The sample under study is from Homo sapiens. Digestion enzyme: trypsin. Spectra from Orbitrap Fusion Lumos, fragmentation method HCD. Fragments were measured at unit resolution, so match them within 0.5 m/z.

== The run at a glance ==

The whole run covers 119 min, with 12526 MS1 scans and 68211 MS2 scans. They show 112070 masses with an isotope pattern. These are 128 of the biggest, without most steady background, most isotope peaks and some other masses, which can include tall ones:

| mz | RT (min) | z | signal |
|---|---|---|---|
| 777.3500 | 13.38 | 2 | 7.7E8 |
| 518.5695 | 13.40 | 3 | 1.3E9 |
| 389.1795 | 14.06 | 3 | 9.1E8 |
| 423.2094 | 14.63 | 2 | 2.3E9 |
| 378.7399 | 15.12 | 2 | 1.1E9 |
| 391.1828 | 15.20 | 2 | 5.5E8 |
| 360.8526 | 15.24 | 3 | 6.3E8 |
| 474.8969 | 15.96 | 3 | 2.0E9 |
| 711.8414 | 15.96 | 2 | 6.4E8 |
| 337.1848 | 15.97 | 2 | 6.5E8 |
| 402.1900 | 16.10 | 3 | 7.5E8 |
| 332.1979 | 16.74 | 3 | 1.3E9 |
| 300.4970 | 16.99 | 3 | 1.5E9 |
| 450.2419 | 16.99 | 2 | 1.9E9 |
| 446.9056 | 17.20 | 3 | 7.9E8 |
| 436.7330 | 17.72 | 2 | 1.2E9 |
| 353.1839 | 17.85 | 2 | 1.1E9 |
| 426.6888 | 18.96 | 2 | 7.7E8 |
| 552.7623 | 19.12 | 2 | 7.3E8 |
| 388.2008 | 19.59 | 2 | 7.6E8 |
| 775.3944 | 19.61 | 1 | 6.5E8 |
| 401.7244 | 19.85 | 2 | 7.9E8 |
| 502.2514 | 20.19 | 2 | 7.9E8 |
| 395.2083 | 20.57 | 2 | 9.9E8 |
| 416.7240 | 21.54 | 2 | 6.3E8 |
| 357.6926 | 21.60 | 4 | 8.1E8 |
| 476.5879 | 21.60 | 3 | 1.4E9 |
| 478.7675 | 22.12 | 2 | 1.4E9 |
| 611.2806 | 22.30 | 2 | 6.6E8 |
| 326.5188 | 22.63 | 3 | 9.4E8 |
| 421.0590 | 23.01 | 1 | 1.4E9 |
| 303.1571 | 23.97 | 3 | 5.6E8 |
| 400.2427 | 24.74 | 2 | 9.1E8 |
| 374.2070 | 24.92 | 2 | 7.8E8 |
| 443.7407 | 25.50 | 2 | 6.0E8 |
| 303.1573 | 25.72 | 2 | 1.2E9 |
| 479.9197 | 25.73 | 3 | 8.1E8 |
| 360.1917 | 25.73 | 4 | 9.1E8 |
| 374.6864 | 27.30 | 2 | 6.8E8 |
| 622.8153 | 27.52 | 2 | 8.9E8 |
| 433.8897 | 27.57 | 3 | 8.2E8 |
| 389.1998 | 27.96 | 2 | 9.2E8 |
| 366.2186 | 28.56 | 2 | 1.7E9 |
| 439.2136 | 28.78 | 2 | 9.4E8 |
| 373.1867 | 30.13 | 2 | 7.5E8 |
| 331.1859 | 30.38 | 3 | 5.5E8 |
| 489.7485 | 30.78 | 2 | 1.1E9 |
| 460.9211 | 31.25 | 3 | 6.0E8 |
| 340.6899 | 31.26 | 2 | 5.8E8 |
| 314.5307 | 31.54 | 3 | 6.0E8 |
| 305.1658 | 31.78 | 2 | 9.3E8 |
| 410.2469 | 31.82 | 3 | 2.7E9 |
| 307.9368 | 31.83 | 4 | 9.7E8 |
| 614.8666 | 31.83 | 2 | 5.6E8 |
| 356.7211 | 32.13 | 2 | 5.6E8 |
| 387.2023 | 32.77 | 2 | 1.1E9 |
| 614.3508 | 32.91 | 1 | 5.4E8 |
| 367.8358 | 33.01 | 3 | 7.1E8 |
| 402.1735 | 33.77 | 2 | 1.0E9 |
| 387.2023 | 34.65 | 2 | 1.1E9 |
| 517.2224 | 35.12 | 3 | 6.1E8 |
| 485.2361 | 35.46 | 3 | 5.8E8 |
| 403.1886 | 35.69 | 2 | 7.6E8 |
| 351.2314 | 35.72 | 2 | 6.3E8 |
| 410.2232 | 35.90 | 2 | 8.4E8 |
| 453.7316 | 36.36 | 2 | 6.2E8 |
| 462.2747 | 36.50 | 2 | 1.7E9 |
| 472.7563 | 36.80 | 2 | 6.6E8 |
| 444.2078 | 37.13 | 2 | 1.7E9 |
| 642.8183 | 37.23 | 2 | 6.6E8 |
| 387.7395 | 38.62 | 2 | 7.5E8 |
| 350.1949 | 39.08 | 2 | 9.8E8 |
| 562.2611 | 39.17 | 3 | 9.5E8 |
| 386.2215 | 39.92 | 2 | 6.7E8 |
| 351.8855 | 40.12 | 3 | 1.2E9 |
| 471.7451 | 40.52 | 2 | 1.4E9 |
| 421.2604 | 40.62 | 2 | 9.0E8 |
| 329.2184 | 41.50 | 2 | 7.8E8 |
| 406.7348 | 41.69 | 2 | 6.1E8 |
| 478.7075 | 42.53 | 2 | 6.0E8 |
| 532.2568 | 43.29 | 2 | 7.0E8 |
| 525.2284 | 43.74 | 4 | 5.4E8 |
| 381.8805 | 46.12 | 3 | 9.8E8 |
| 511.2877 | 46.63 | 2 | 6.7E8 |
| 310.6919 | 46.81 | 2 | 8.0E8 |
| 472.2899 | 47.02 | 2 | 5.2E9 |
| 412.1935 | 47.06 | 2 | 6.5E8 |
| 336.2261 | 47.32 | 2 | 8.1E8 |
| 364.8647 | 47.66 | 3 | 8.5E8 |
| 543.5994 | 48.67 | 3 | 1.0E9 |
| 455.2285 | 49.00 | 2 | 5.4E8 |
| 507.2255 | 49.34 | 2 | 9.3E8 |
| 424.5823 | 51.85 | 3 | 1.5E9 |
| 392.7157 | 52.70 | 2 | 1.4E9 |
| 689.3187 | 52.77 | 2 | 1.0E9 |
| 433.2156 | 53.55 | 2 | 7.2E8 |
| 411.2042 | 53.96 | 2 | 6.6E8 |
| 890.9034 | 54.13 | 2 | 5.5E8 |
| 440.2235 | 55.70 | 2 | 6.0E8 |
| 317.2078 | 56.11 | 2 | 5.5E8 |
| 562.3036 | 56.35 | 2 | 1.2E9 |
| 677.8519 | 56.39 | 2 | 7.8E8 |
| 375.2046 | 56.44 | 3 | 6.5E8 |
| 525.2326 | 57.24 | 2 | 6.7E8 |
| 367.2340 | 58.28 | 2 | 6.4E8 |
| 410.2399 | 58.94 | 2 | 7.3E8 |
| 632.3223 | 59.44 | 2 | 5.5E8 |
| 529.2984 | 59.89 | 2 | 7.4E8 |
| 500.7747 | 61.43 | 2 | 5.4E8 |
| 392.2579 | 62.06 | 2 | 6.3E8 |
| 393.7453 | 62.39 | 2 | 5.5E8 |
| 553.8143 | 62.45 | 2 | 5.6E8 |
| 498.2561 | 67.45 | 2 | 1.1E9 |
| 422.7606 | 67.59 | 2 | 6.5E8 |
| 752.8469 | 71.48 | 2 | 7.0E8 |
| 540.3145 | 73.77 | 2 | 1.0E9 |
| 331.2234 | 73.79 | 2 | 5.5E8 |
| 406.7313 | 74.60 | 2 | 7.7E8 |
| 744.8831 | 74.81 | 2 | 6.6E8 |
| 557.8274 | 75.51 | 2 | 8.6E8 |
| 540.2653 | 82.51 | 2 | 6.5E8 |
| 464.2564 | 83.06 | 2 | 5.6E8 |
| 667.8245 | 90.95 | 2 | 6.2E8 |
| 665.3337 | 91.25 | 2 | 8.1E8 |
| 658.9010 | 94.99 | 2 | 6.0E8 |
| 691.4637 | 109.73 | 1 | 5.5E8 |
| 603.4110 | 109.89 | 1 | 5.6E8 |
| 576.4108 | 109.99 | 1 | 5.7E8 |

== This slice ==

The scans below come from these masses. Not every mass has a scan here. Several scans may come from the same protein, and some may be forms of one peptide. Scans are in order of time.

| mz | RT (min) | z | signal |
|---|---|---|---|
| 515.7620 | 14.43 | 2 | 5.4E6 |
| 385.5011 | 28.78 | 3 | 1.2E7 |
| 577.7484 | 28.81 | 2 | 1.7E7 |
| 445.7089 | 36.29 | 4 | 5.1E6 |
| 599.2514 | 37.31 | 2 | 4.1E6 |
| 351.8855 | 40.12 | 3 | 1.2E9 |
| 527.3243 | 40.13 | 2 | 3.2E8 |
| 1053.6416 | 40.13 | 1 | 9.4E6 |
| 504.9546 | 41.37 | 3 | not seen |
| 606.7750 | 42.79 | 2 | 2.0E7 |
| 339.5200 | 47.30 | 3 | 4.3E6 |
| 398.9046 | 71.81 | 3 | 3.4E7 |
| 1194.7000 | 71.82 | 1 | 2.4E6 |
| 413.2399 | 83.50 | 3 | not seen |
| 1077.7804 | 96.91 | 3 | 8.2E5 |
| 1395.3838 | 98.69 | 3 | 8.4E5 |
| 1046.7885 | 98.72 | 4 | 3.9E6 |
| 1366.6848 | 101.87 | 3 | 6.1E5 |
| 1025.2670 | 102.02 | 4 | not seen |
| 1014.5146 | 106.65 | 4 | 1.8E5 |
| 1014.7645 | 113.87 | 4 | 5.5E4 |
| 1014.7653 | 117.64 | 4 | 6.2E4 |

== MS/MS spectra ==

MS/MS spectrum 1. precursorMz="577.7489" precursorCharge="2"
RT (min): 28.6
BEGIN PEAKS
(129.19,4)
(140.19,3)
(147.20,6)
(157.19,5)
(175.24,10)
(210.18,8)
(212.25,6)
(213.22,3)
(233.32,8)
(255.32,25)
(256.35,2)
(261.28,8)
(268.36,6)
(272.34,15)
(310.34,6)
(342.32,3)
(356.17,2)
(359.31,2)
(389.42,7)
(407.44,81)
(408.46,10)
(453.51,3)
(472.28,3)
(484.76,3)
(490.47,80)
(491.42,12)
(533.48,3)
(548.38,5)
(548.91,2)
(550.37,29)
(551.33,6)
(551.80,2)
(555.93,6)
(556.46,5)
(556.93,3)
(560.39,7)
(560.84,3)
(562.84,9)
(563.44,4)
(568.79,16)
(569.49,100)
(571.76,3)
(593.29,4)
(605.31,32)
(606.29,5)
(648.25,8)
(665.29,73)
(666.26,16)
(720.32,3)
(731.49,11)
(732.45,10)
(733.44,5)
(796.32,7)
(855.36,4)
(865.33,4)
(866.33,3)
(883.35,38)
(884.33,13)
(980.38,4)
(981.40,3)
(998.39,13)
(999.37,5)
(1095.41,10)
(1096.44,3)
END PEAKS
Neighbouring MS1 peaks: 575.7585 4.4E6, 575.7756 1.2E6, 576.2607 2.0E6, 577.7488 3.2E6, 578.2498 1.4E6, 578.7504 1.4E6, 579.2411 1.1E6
Peptide candidates: {"RDYDDMSPR": "99%"}
Protein: Heterogeneous nuclear ribonucleoprotein K (HNRNPK, P61978)
Identified fragments:
129.19  a1
157.19  y1-H2O
175.24  y1
255.32  b2-NH3 or y2-NH3
272.34  y2 or b2
342.32  y3-NH3
359.31  y3
407.44  a3
472.28  y4-H2O
490.47  y4
491.42  y4 13C
550.37  b4
551.33  b4 13C
568.79  prec-H2O 2+
605.31  y5
606.29  y5 13C
648.25  b5-NH3
665.29  b5
666.26  b5 13C
720.32  y6
796.32  b6
855.36  a7
883.35  y7 or b7
998.39  y8
999.37  y8 13C

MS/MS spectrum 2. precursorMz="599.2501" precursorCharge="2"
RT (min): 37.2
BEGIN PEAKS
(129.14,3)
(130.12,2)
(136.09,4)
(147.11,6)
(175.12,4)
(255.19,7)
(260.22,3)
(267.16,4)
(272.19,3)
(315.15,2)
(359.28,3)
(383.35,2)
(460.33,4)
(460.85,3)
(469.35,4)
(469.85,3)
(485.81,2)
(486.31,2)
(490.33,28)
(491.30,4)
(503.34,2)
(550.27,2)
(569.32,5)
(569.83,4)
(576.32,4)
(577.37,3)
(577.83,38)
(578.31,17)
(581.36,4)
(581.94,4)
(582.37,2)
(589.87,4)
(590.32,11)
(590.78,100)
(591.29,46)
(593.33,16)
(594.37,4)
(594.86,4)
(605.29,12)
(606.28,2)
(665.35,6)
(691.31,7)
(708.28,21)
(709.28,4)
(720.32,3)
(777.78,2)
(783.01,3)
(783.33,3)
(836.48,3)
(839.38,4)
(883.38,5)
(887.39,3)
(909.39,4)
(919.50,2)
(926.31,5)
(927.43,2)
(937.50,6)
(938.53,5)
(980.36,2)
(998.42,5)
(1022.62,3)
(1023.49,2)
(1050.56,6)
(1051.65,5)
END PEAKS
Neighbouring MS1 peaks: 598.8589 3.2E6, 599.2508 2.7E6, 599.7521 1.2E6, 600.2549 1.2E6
Relative to scan 1, this peptide measures about 43.00 Da heavier. The peaks in common include that scan's y1, y3, y4, y5, y6 and y8. Shifted by that mass: that scan's b4 to 593.33, b5 to 708.28, b6 to 839.38.
Peptide candidates: {"[Carbamyl]-RDYDDMSPR": "85%"}
Protein: Heterogeneous nuclear ribonucleoprotein K (HNRNPK, P61978)
Identified fragments:
136.09  Y immonium
175.12  y1
255.19  y2-NH3
272.19  y2
315.15  b2
359.28  y3
460.33  b3-H2O
490.33  y4
491.30  y4 13C
576.32  b4-NH3
590.32  prec-H2O 2+
593.33  b4
594.37  b4 13C
605.29  y5
606.28  y5 13C
691.31  b5-NH3
708.28  b5
709.28  b5 13C
720.32  y6
839.38  b6
883.38  y7
909.39  b7-NH3
926.31  b7
927.43  b7 13C
980.36  y8-H2O
998.42  y8

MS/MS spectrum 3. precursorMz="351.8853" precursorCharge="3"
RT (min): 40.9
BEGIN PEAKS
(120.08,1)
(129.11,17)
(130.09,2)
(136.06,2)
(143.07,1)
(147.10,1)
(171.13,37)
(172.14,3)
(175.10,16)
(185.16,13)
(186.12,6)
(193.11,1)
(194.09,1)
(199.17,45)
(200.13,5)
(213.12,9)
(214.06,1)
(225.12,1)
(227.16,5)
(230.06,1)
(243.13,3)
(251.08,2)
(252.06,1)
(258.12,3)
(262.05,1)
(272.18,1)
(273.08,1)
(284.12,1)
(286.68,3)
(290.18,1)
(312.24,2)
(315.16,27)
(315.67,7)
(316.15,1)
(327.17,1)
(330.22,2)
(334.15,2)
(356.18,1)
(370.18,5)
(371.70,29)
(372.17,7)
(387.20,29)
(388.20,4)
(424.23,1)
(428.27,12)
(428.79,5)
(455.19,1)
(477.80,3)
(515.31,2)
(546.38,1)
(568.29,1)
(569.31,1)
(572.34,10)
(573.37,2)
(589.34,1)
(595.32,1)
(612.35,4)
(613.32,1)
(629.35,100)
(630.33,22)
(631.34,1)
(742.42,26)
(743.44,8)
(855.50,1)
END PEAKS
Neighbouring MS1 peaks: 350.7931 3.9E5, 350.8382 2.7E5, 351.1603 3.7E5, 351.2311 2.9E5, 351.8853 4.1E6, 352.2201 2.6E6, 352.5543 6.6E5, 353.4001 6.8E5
Peptide candidates: {"VVLIGGKPDR": "99%"}
Protein: Heterogeneous nuclear ribonucleoprotein K (HNRNPK, P61978)
Identified fragments:
171.13  a2
175.10  y1
199.17  b2
213.12  b4 2+
258.12  y4 2+
286.68  y5 2+
315.16  y6 2+
334.15  b7 2+
370.18  y3-NH3
371.70  y7 2+
387.20  y3
388.20  y3 13C
428.27  y8 2+
477.80  y9 2+
515.31  y4
572.34  y5
573.37  y5 13C
612.35  y6-NH3
613.32  y6-NH3 13C
629.35  y6
630.33  y6 13C
742.42  y7
743.44  y7 13C

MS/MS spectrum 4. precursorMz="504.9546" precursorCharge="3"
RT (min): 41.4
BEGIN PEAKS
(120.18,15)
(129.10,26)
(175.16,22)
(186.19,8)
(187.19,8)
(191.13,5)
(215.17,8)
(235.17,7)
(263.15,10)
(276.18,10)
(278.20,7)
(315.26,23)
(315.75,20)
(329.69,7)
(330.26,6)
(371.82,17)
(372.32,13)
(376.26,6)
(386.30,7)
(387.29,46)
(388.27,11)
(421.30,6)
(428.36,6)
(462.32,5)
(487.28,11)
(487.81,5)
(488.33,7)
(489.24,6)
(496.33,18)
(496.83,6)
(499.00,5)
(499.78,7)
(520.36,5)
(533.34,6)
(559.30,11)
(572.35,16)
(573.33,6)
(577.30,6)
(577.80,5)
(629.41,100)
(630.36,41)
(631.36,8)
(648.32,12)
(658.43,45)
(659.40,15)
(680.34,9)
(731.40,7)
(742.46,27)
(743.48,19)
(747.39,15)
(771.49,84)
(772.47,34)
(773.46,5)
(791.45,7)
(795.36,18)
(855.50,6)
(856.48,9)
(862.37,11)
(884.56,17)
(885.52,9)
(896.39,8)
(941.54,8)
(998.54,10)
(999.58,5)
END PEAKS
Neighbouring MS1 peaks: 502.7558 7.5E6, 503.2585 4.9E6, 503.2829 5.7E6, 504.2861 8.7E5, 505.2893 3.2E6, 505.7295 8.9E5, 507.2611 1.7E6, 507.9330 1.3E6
Compared with scan 3, the neutral mass is about 459.21 Da heavier. Shared peaks include scan 3's y1, y3, y5, y6, y6 2+, y7, y7 2+ and y8 2+. Shifted by that mass: that scan's b2 to 658.43 (b6 here).
Peptide candidates: {"STDRVVLIGGKPDR": "99%"}
Protein: Heterogeneous nuclear ribonucleoprotein K (HNRNPK, P61978)
Identified fragments:
175.16  y1
276.18  a3
315.26  y6 2+
329.69  b6 2+
371.82  y7 2+
386.30  b7 2+
387.29  y3
388.27  y3 13C
428.36  y8 2+
462.32  b9-H2O 2+
499.78  b10 2+
559.30  b5
572.35  y5
573.33  y5 13C
629.41  y6
630.36  y6 13C
658.43  b6
659.40  b6 13C
742.46  y7
771.49  b7
772.47  b7 13C
855.50  y8
884.56  b8
885.52  b8 13C
941.54  b9
998.54  b10
999.58  b10 13C

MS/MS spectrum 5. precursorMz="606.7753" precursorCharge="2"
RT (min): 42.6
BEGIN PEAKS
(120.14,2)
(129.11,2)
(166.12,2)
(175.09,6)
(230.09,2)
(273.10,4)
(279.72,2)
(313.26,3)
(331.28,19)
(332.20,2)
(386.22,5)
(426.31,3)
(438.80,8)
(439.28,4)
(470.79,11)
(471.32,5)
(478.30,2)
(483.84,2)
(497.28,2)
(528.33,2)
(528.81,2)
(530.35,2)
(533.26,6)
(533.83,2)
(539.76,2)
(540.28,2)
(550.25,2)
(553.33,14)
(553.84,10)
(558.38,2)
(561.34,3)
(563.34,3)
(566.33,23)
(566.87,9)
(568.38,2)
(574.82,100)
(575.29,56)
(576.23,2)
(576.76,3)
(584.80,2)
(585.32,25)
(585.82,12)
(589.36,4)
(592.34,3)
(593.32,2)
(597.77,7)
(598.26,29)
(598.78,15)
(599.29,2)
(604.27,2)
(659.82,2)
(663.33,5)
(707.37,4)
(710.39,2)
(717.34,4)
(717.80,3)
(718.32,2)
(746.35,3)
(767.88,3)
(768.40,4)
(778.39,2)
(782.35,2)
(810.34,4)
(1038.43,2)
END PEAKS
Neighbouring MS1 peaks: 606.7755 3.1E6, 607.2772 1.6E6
Peptide candidates: {"[Carbamyl]-GGDLM[Oxidation]AYDRR": "85%"}
Protein: Heterogeneous nuclear ribonucleoprotein K (HNRNPK, P61978)
Identified fragments:
175.09  y1
273.10  b3
313.26  y2-H2O
331.28  y2
386.22  b4
470.79  y7 2+
533.26  b5
592.34  y4-NH3
597.77  prec-H2O 2+
604.27  b6
663.33  y5-NH3
810.34  y6-NH3

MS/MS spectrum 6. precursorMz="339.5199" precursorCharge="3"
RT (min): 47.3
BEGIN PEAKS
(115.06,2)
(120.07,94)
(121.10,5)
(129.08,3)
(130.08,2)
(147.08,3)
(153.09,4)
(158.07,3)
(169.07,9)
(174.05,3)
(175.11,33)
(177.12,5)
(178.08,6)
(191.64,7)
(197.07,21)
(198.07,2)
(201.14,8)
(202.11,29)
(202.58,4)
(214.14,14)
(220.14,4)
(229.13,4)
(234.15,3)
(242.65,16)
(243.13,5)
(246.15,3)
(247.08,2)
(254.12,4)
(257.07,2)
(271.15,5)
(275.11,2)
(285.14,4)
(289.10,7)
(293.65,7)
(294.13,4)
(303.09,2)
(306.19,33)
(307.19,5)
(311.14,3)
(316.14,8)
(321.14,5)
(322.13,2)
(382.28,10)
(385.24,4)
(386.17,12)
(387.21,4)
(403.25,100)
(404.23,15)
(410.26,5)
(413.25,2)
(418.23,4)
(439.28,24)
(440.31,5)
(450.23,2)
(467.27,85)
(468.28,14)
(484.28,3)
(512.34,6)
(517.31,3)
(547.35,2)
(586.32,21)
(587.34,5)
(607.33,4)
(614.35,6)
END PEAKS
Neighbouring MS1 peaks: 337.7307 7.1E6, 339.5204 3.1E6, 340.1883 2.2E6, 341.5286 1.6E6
Peptide candidates: {"GRPVGFPMR": "99%"}
Protein: Heterogeneous nuclear ribonucleoprotein K (HNRNPK, P61978)
Identified fragments:
120.07  F immonium
175.11  y1
197.07  b2-NH3 or b4-NH3 2+
202.11  y3 2+
214.14  b2
306.19  y2
311.14  b3
382.28  a4
386.17  y3-NH3
387.21  y3-NH3 13C
403.25  y3
404.23  y3 13C
410.26  b4
467.27  b5
468.28  b5 13C
607.33  y5
614.35  b6

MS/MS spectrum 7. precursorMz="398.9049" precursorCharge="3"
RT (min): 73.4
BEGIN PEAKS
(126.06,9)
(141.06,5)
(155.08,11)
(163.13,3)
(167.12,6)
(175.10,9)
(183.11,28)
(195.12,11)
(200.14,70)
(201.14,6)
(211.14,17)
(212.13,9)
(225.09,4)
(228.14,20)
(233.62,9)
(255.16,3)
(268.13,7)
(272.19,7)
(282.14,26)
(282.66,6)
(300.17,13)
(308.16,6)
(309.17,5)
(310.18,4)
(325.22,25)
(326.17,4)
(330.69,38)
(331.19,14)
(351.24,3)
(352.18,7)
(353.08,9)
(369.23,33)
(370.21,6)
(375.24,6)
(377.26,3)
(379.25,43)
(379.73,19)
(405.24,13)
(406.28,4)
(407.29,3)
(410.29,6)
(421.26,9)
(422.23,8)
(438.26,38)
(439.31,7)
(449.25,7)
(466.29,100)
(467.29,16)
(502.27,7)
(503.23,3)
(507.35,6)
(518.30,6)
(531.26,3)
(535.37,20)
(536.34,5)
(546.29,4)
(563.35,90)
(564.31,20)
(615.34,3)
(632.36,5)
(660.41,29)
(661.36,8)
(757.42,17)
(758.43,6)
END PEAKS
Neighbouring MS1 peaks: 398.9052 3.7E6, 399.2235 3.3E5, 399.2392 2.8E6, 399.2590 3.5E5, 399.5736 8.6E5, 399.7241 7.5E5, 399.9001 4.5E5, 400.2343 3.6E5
Peptide candidates: {"NLPLPPPPPPR": "99%"}
Protein: Heterogeneous nuclear ribonucleoprotein K (HNRNPK, P61978)
Identified fragments:
175.10  y1
200.14  a2
211.14  b2-NH3
228.14  b2
233.62  y4 2+
255.16  y2-NH3
272.19  y2
282.14  y5 2+
325.22  b3
330.69  y6 2+
351.24  y3-H2O
352.18  y3-NH3
369.23  y3
370.21  y3 13C
379.25  y7 2+
410.29  a4
421.26  b4-NH3
438.26  b4
439.31  b4 13C
449.25  y4-NH3
466.29  y4
467.29  y4 13C
518.30  b5-NH3
535.37  b5
536.34  b5 13C
546.29  y5-NH3
563.35  y5
564.31  y5 13C
615.34  b6-NH3
632.36  b6
660.41  y6
661.36  y6 13C
757.42  y7
758.43  y7 13C

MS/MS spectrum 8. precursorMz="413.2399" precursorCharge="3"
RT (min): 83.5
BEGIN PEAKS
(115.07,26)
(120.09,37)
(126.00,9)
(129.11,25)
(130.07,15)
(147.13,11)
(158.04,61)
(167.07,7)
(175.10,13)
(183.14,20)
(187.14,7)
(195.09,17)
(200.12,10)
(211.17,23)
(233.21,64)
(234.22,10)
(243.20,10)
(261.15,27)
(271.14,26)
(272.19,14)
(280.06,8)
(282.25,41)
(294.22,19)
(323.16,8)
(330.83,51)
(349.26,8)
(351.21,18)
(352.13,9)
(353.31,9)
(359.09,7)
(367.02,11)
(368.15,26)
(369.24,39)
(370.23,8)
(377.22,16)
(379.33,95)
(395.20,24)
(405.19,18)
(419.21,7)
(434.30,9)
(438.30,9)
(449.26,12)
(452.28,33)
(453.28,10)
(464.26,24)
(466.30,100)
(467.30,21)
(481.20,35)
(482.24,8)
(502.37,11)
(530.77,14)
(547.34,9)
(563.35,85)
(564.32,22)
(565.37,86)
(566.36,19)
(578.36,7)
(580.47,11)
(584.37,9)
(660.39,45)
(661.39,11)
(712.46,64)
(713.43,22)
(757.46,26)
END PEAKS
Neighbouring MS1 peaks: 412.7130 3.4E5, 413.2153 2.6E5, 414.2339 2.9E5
Compared with scan 7, this peptide measures about 43.01 Da heavier. Recurring here: scan 7's y3, y4, y5, y5 2+, y6, y6 2+, y7 and y7 2+. Shifted by that mass: that scan's b2 to 271.14, b3 to 368.15, b4 to 481.20, b5 to 578.36.
Peptide candidates: {"[Carbamyl]-NLPLPPPPPPR": "85%"}
Protein: Heterogeneous nuclear ribonucleoprotein K (HNRNPK, P61978)
Identified fragments:
158.04  b1
175.10  y1
243.20  a2
271.14  b2
272.19  y2
282.25  y5 2+
330.83  y6 2+
351.21  b3-NH3 or y3-H2O
368.15  b3
369.24  y3
370.23  y3 13C
379.33  y7 2+
449.26  y4-NH3
464.26  b4-NH3
466.30  y4
467.30  y4 13C
481.20  b4
482.24  b4 13C
563.35  y5
564.32  y5 13C
578.36  b5
660.39  y6
661.39  y6 13C
757.46  y7

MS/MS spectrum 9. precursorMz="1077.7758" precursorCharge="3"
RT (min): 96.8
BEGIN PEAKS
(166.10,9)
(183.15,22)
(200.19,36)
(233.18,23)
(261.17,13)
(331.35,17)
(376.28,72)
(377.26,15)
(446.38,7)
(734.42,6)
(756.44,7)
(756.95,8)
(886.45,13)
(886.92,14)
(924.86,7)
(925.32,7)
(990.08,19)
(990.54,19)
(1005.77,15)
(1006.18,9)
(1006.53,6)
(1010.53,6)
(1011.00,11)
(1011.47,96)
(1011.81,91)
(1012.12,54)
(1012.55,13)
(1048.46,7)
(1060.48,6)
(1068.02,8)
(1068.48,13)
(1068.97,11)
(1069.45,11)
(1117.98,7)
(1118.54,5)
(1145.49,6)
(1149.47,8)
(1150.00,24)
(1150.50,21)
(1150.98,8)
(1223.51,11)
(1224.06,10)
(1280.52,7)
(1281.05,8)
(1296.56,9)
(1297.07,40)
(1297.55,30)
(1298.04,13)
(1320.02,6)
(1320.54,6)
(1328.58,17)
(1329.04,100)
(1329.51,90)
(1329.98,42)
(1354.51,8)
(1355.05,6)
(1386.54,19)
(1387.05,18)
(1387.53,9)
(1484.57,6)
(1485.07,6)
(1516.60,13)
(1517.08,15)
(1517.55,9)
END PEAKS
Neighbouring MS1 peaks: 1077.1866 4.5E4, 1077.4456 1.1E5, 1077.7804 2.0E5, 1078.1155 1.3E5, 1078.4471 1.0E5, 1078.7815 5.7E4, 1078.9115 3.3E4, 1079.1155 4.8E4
Peptide candidates: unknown

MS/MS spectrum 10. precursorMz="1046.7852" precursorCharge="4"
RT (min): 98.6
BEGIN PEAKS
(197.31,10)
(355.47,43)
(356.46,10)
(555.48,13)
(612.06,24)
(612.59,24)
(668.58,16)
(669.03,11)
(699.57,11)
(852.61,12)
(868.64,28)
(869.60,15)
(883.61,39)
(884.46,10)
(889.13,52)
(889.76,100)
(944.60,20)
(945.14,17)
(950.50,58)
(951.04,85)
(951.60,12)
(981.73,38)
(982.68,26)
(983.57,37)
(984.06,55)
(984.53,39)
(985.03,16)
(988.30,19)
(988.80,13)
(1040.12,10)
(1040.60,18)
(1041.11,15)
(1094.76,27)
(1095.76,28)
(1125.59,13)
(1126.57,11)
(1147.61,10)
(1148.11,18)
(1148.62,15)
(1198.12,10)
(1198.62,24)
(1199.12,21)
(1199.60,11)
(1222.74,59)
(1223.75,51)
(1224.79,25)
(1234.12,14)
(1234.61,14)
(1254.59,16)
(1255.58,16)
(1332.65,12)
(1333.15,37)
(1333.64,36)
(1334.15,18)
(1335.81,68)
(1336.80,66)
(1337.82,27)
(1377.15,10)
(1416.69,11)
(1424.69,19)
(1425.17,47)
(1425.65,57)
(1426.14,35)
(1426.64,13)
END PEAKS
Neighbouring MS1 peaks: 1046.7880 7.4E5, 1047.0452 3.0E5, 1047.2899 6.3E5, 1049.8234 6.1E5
Peptide candidates: {"KIIPTLEEGLQLPSPTATSQLPLESDAVEC[Carbamidomethyl]LN[Deamidated]YQHYK": "25%", "KIIPTLEEGLQLPSPTATSQ[Deamidated]LPLESDAVEC[Carbamidomethyl]LNYQHYK": "20%", "KIIPTLEEGLQLPSPTATSQLPLESDAVEC[Carbamidomethyl]LNYQ[Deamidated]HYK": "10%"}
Protein: Heterogeneous nuclear ribonucleoprotein K (HNRNPK, P61978), if the peptide is right
Identified fragments for the first candidate:
355.47  b3
356.46  b3 13C
612.06  b11 2+
668.58  b12 2+
889.13  y23 3+
950.50  y25 3+
981.73  b9
982.68  b9 13C
984.06  y16 2+
988.30  y26 3+
1040.60  y17 2+
1094.76  b10
1095.76  y18-H2O 2+
1148.11  y19 2+
1198.62  y20 2+
1222.74  b11
1223.75  b11 13C
1234.12  y21 2+
1333.15  y23 2+
1335.81  b12
1336.80  b12 13C
1425.17  y25 2+
1425.65  y11

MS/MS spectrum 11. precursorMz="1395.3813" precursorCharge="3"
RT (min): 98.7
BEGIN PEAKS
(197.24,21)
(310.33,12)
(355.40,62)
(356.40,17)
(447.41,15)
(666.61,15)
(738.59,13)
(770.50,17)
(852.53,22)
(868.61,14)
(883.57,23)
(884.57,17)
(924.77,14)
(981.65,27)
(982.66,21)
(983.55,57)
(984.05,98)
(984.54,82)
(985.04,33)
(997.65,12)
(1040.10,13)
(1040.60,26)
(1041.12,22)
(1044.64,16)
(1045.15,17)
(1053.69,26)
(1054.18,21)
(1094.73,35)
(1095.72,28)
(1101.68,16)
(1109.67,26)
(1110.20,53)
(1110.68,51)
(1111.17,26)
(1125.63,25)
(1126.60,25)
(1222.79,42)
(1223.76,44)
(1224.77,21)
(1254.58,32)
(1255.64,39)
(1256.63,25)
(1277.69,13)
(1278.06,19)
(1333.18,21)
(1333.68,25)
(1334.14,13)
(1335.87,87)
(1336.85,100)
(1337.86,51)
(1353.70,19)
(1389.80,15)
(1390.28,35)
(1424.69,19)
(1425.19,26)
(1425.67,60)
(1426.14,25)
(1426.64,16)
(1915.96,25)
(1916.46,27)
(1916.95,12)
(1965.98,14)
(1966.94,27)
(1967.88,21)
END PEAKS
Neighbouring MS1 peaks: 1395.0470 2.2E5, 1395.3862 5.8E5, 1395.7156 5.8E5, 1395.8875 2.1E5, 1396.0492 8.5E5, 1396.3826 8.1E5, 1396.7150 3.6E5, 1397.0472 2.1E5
Peptide candidates: {"KIIPTLEEGLQLPSPTATSQ[Deamidated]LPLESDAVEC[Carbamidomethyl]LNYQHYK": "55%", "KIIPTLEEGLQLPSPTATSQLPLESDAVEC[Carbamidomethyl]LNYQHYK as its M+1 isotope": "30%"}
Protein: Heterogeneous nuclear ribonucleoprotein K (HNRNPK, P61978)
Identified fragments for the first candidate:
310.33  y2
355.40  b3
356.40  b3 13C
447.41  y3
666.61  b6
738.59  y5
770.50  y12 2+
852.53  y6
981.65  b9
982.66  b9 13C
983.55  y16 2+
1040.10  y17 2+
1044.64  b20-H2O 2+
1053.69  b20 2+
1094.73  b10
1095.72  b10 13C
1110.20  b21 2+
1125.63  y8
1222.79  b11
1254.58  y9
1277.69  y34 3+
1333.18  y23 2+
1335.87  b12
1353.70  y10
1389.80  prec-H2O 3+
1424.69  y11
1425.19  y25 2+
1965.98  y16

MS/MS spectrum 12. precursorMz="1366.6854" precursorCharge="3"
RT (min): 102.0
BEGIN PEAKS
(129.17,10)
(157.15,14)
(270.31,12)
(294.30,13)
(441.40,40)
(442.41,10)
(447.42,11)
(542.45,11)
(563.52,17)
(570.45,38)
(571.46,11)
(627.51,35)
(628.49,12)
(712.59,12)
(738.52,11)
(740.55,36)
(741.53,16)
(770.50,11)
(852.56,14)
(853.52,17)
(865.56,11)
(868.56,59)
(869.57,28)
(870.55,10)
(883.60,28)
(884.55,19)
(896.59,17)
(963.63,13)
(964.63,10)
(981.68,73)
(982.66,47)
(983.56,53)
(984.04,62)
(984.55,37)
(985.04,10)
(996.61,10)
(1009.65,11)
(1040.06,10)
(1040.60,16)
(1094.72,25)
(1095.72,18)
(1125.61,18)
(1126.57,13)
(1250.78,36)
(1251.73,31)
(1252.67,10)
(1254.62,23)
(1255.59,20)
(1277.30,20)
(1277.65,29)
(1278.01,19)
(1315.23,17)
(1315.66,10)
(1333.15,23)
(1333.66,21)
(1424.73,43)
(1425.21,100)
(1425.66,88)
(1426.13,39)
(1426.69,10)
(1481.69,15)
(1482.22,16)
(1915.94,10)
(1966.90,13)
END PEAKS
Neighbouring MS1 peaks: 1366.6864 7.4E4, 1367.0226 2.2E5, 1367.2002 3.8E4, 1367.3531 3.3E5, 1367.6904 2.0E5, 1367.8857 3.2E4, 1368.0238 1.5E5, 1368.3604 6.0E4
Peptide candidates: {"[Carbamyl]-IIPTLEEGLQLPSPTATSQLPLESDAVEC[Carbamidomethyl]LNYQHYK": "40%"}
Protein: Heterogeneous nuclear ribonucleoprotein K (HNRNPK, P61978), if the peptide is right
Identified fragments:
129.17  a1 or y1-H2O
157.15  b1
270.31  b2
447.42  y3
563.52  y8 2+ or b5-H2O
738.52  y5
770.50  y12 2+
852.56  y6
868.56  a8
896.59  b8
983.56  y16 2+
1009.65  b9
1040.06  y17 2+
1125.61  y8
1126.57  y8 13C
1250.78  b11
1251.73  b11 13C
1254.62  y9
1255.59  y9 13C
1277.30  y34 3+
1424.73  y11
1481.69  y26 2+

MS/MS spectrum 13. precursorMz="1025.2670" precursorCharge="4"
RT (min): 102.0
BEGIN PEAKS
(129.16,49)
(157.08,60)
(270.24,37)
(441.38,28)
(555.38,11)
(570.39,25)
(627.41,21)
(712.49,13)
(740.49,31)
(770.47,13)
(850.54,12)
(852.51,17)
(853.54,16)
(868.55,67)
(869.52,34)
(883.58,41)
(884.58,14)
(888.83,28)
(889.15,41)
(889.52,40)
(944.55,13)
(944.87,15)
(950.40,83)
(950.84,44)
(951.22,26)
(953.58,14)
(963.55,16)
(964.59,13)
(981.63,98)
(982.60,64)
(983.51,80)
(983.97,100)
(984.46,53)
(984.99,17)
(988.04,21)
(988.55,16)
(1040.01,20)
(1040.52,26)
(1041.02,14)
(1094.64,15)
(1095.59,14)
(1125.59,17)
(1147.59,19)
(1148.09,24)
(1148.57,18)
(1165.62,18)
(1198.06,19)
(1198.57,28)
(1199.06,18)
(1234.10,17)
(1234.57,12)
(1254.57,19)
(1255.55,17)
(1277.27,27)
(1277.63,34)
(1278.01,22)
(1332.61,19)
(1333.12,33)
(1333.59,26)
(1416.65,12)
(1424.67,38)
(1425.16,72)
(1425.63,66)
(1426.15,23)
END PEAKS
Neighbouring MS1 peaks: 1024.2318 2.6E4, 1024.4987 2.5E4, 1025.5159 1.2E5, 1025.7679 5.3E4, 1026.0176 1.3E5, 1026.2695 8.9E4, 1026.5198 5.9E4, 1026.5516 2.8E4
Peptide candidates: {"[Carbamyl]-IIPTLEEGLQLPSPTATSQLPLESDAVEC[Carbamidomethyl]LNYQHYK": "35%"}
Protein: Heterogeneous nuclear ribonucleoprotein K (HNRNPK, P61978), if the peptide is right
Identified fragments:
129.16  a1 or y1-H2O
157.08  b1
270.24  b2
770.47  y12 2+
852.51  y6
889.15  y23 3+
950.40  y25 3+
983.51  y16 2+
988.04  y26 3+
1040.01  y17 2+
1125.59  y8
1147.59  y19 2+
1198.06  y20 2+
1254.57  y9
1255.55  y9 13C
1277.27  y34 3+
1333.12  y23 2+
1424.67  y11
1425.16  y25 2+

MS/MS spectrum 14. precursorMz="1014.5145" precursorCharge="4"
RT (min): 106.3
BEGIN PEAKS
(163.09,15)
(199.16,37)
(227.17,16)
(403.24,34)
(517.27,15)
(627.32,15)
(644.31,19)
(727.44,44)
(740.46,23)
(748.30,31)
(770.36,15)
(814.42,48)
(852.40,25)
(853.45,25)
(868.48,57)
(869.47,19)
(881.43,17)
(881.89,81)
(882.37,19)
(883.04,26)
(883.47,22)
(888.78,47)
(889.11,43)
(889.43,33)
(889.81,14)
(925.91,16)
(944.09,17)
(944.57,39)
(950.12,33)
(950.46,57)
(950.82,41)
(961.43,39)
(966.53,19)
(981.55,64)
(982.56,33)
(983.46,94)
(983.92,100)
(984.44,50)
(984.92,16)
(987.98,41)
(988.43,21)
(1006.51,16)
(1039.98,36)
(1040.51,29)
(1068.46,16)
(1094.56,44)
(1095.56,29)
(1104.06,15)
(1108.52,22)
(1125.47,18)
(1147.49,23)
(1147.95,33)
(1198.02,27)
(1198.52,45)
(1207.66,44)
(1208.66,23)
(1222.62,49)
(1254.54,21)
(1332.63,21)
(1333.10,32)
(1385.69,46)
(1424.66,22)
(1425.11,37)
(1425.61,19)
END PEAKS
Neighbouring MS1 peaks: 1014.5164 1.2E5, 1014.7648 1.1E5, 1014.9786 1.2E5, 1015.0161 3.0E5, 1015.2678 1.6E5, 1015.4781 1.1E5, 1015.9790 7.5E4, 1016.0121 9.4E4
Peptide candidates: {"IIPTLEEGLQLPSPTATSQLPLESDAVEC[Carbamidomethyl]LNYQHYK": "90%"}
Protein: Heterogeneous nuclear ribonucleoprotein K (HNRNPK, P61978)
Identified fragments:
199.16  a2
227.17  b2
770.36  y12 2+
852.40  y6
853.45  b8
881.43  b17 2+
888.78  y23 3+
950.46  y25 3+
966.53  b9
983.46  y16 2+
987.98  y26 3+
1039.98  y17 2+
1068.46  y28 3+
1094.56  b10
1095.56  b10 13C
1104.06  y18 2+
1108.52  y8-NH3
1125.47  y8
1147.95  y19 2+
1198.52  y20 2+
1207.66  b11
1208.66  b11 13C
1254.54  y9
1333.10  y23 2+
1424.66  y11
1425.11  y25 2+

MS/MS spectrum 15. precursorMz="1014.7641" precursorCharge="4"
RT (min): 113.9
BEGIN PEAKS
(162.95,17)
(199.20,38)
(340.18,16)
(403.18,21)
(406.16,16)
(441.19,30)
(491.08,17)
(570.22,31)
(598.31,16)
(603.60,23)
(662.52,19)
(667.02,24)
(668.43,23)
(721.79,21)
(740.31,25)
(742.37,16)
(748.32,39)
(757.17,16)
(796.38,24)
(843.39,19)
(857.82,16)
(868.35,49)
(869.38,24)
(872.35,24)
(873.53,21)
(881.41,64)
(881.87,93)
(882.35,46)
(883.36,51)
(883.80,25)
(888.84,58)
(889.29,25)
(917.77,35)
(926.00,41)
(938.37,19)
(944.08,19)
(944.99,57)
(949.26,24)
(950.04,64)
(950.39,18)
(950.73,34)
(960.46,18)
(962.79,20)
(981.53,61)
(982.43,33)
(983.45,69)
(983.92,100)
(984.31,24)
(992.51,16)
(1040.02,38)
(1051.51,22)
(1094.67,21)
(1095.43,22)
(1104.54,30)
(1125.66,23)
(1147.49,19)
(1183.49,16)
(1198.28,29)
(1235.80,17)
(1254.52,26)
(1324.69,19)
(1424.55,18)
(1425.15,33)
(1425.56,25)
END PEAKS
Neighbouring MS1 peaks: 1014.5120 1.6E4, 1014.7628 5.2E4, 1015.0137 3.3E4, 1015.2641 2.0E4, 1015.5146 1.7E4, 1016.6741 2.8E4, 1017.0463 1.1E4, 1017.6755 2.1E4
Peptide candidates: {"IIPTLEEGLQLPSPTATSQLPLESDAVEC[Carbamidomethyl]LNYQHYK as its M+1 isotope": "85%"}
Protein: Heterogeneous nuclear ribonucleoprotein K (HNRNPK, P61978)
Identified fragments:
199.20  a2
796.38  b7
888.84  y23 3+
917.77  y24 3+
983.45  y16 2+
1040.02  y17 2+
1094.67  b10
1125.66  y8
1147.49  y19 2+
1198.28  y20 2+
1254.52  y9
1425.15  y25 2+

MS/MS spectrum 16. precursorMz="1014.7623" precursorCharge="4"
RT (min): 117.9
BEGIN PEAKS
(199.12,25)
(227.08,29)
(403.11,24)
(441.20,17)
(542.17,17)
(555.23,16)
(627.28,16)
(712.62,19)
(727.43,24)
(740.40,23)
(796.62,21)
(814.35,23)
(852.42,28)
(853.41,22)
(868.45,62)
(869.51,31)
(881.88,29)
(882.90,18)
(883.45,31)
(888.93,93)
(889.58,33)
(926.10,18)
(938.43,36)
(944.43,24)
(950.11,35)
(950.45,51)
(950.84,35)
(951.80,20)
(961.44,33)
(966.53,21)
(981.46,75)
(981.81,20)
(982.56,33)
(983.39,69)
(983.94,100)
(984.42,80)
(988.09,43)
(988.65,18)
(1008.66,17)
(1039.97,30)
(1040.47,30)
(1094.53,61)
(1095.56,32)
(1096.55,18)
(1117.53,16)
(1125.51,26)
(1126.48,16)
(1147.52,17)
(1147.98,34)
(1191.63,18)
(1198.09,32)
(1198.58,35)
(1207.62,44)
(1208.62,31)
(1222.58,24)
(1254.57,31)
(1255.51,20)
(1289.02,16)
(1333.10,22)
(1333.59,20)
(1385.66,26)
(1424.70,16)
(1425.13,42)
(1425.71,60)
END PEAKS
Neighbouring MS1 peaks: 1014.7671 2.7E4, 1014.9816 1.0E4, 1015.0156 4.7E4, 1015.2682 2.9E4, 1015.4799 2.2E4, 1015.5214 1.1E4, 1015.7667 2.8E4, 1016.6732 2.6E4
Peptide candidates: {"IIPTLEEGLQLPSPTATSQ[Deamidated]LPLESDAVEC[Carbamidomethyl]LNYQHYK": "30%", "IIPTLEEGLQLPSPTATSQLPLESDAVEC[Carbamidomethyl]LN[Deamidated]YQHYK": "15%", "IIPTLEEGLQLPSPTATSQLPLESDAVEC[Carbamidomethyl]LNYQHYK as its M+1 isotope": "15%", "IIPTLEEGLQLPSPTATSQLPLESDAVEC[Carbamidomethyl]LNYQ[Deamidated]HYK": "5%"}
Protein: Heterogeneous nuclear ribonucleoprotein K (HNRNPK, P61978), if the peptide is right
Identified fragments for the first candidate:
199.12  a2
227.08  b2
796.62  b7
852.42  y6
950.45  y25 3+
966.53  b9
983.39  y16 2+
988.09  y26 3+
1039.97  y17 2+
1094.53  b10 or b21 2+
1125.51  y8
1126.48  y8 13C
1147.98  y19 2+
1198.58  y20 2+
1207.62  b11
1208.62  b11 13C
1254.57  y9
1255.51  y9 13C
1333.10  y23 2+
1424.70  y11
1425.13  y25 2+

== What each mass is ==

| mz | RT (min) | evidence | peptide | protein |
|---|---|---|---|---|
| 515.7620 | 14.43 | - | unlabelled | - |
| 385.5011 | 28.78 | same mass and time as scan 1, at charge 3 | RDYDDMSPR | HNRNPK |
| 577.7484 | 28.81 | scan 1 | RDYDDMSPR | HNRNPK |
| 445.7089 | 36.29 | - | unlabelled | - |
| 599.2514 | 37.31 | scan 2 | [Carbamyl]-RDYDDMSPR | HNRNPK |
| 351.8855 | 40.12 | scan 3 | VVLIGGKPDR | HNRNPK |
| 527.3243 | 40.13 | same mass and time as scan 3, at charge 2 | VVLIGGKPDR | HNRNPK |
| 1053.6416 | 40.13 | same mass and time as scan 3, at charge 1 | VVLIGGKPDR | HNRNPK |
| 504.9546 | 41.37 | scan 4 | STDRVVLIGGKPDR | HNRNPK |
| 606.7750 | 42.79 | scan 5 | [Carbamyl]-GGDLM[Oxidation]AYDRR | HNRNPK |
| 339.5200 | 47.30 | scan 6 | GRPVGFPMR | HNRNPK |
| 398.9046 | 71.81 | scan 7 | NLPLPPPPPPR | HNRNPK |
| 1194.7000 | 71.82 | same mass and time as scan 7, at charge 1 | NLPLPPPPPPR | HNRNPK |
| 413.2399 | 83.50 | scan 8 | [Carbamyl]-NLPLPPPPPPR | HNRNPK |
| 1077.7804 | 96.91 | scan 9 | unlabelled | - |
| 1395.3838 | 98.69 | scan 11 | KIIPTLEEGLQLPSPTATSQ[Deamidated]LPLESDAVEC[Carbamidomethyl]LNYQHYK (modification uncertain) | HNRNPK |
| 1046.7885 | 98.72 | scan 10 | KIIPTLEEGLQLPSPTATSQLPLESDAVEC[Carbamidomethyl]LN[Deamidated]YQHYK (only a guess) | HNRNPK, if the peptide is right |
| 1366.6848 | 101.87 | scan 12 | [Carbamyl]-IIPTLEEGLQLPSPTATSQLPLESDAVEC[Carbamidomethyl]LNYQHYK (only a guess) | HNRNPK, if the peptide is right |
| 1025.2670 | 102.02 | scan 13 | [Carbamyl]-IIPTLEEGLQLPSPTATSQLPLESDAVEC[Carbamidomethyl]LNYQHYK (only a guess) | HNRNPK, if the peptide is right |
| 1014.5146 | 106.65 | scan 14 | IIPTLEEGLQLPSPTATSQLPLESDAVEC[Carbamidomethyl]LNYQHYK | HNRNPK |
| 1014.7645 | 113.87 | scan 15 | IIPTLEEGLQLPSPTATSQLPLESDAVEC[Carbamidomethyl]LNYQHYK as its M+1 isotope | HNRNPK |
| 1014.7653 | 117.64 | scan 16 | IIPTLEEGLQLPSPTATSQ[Deamidated]LPLESDAVEC[Carbamidomethyl]LNYQHYK (only a guess) | HNRNPK, if the peptide is right |

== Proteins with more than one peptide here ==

- Scans 1, 2, 3, 4, 5, 6, 7, 8, 11, 14 and 15: 8 peptides of Heterogeneous nuclear ribonucleoprotein K (HNRNPK, P61978). These scans cover residues 103-139, 188-201, 248-256, 278-286 and 306-326 of its 463 residues. Scans 10, 12, 13 and 16 may belong here too.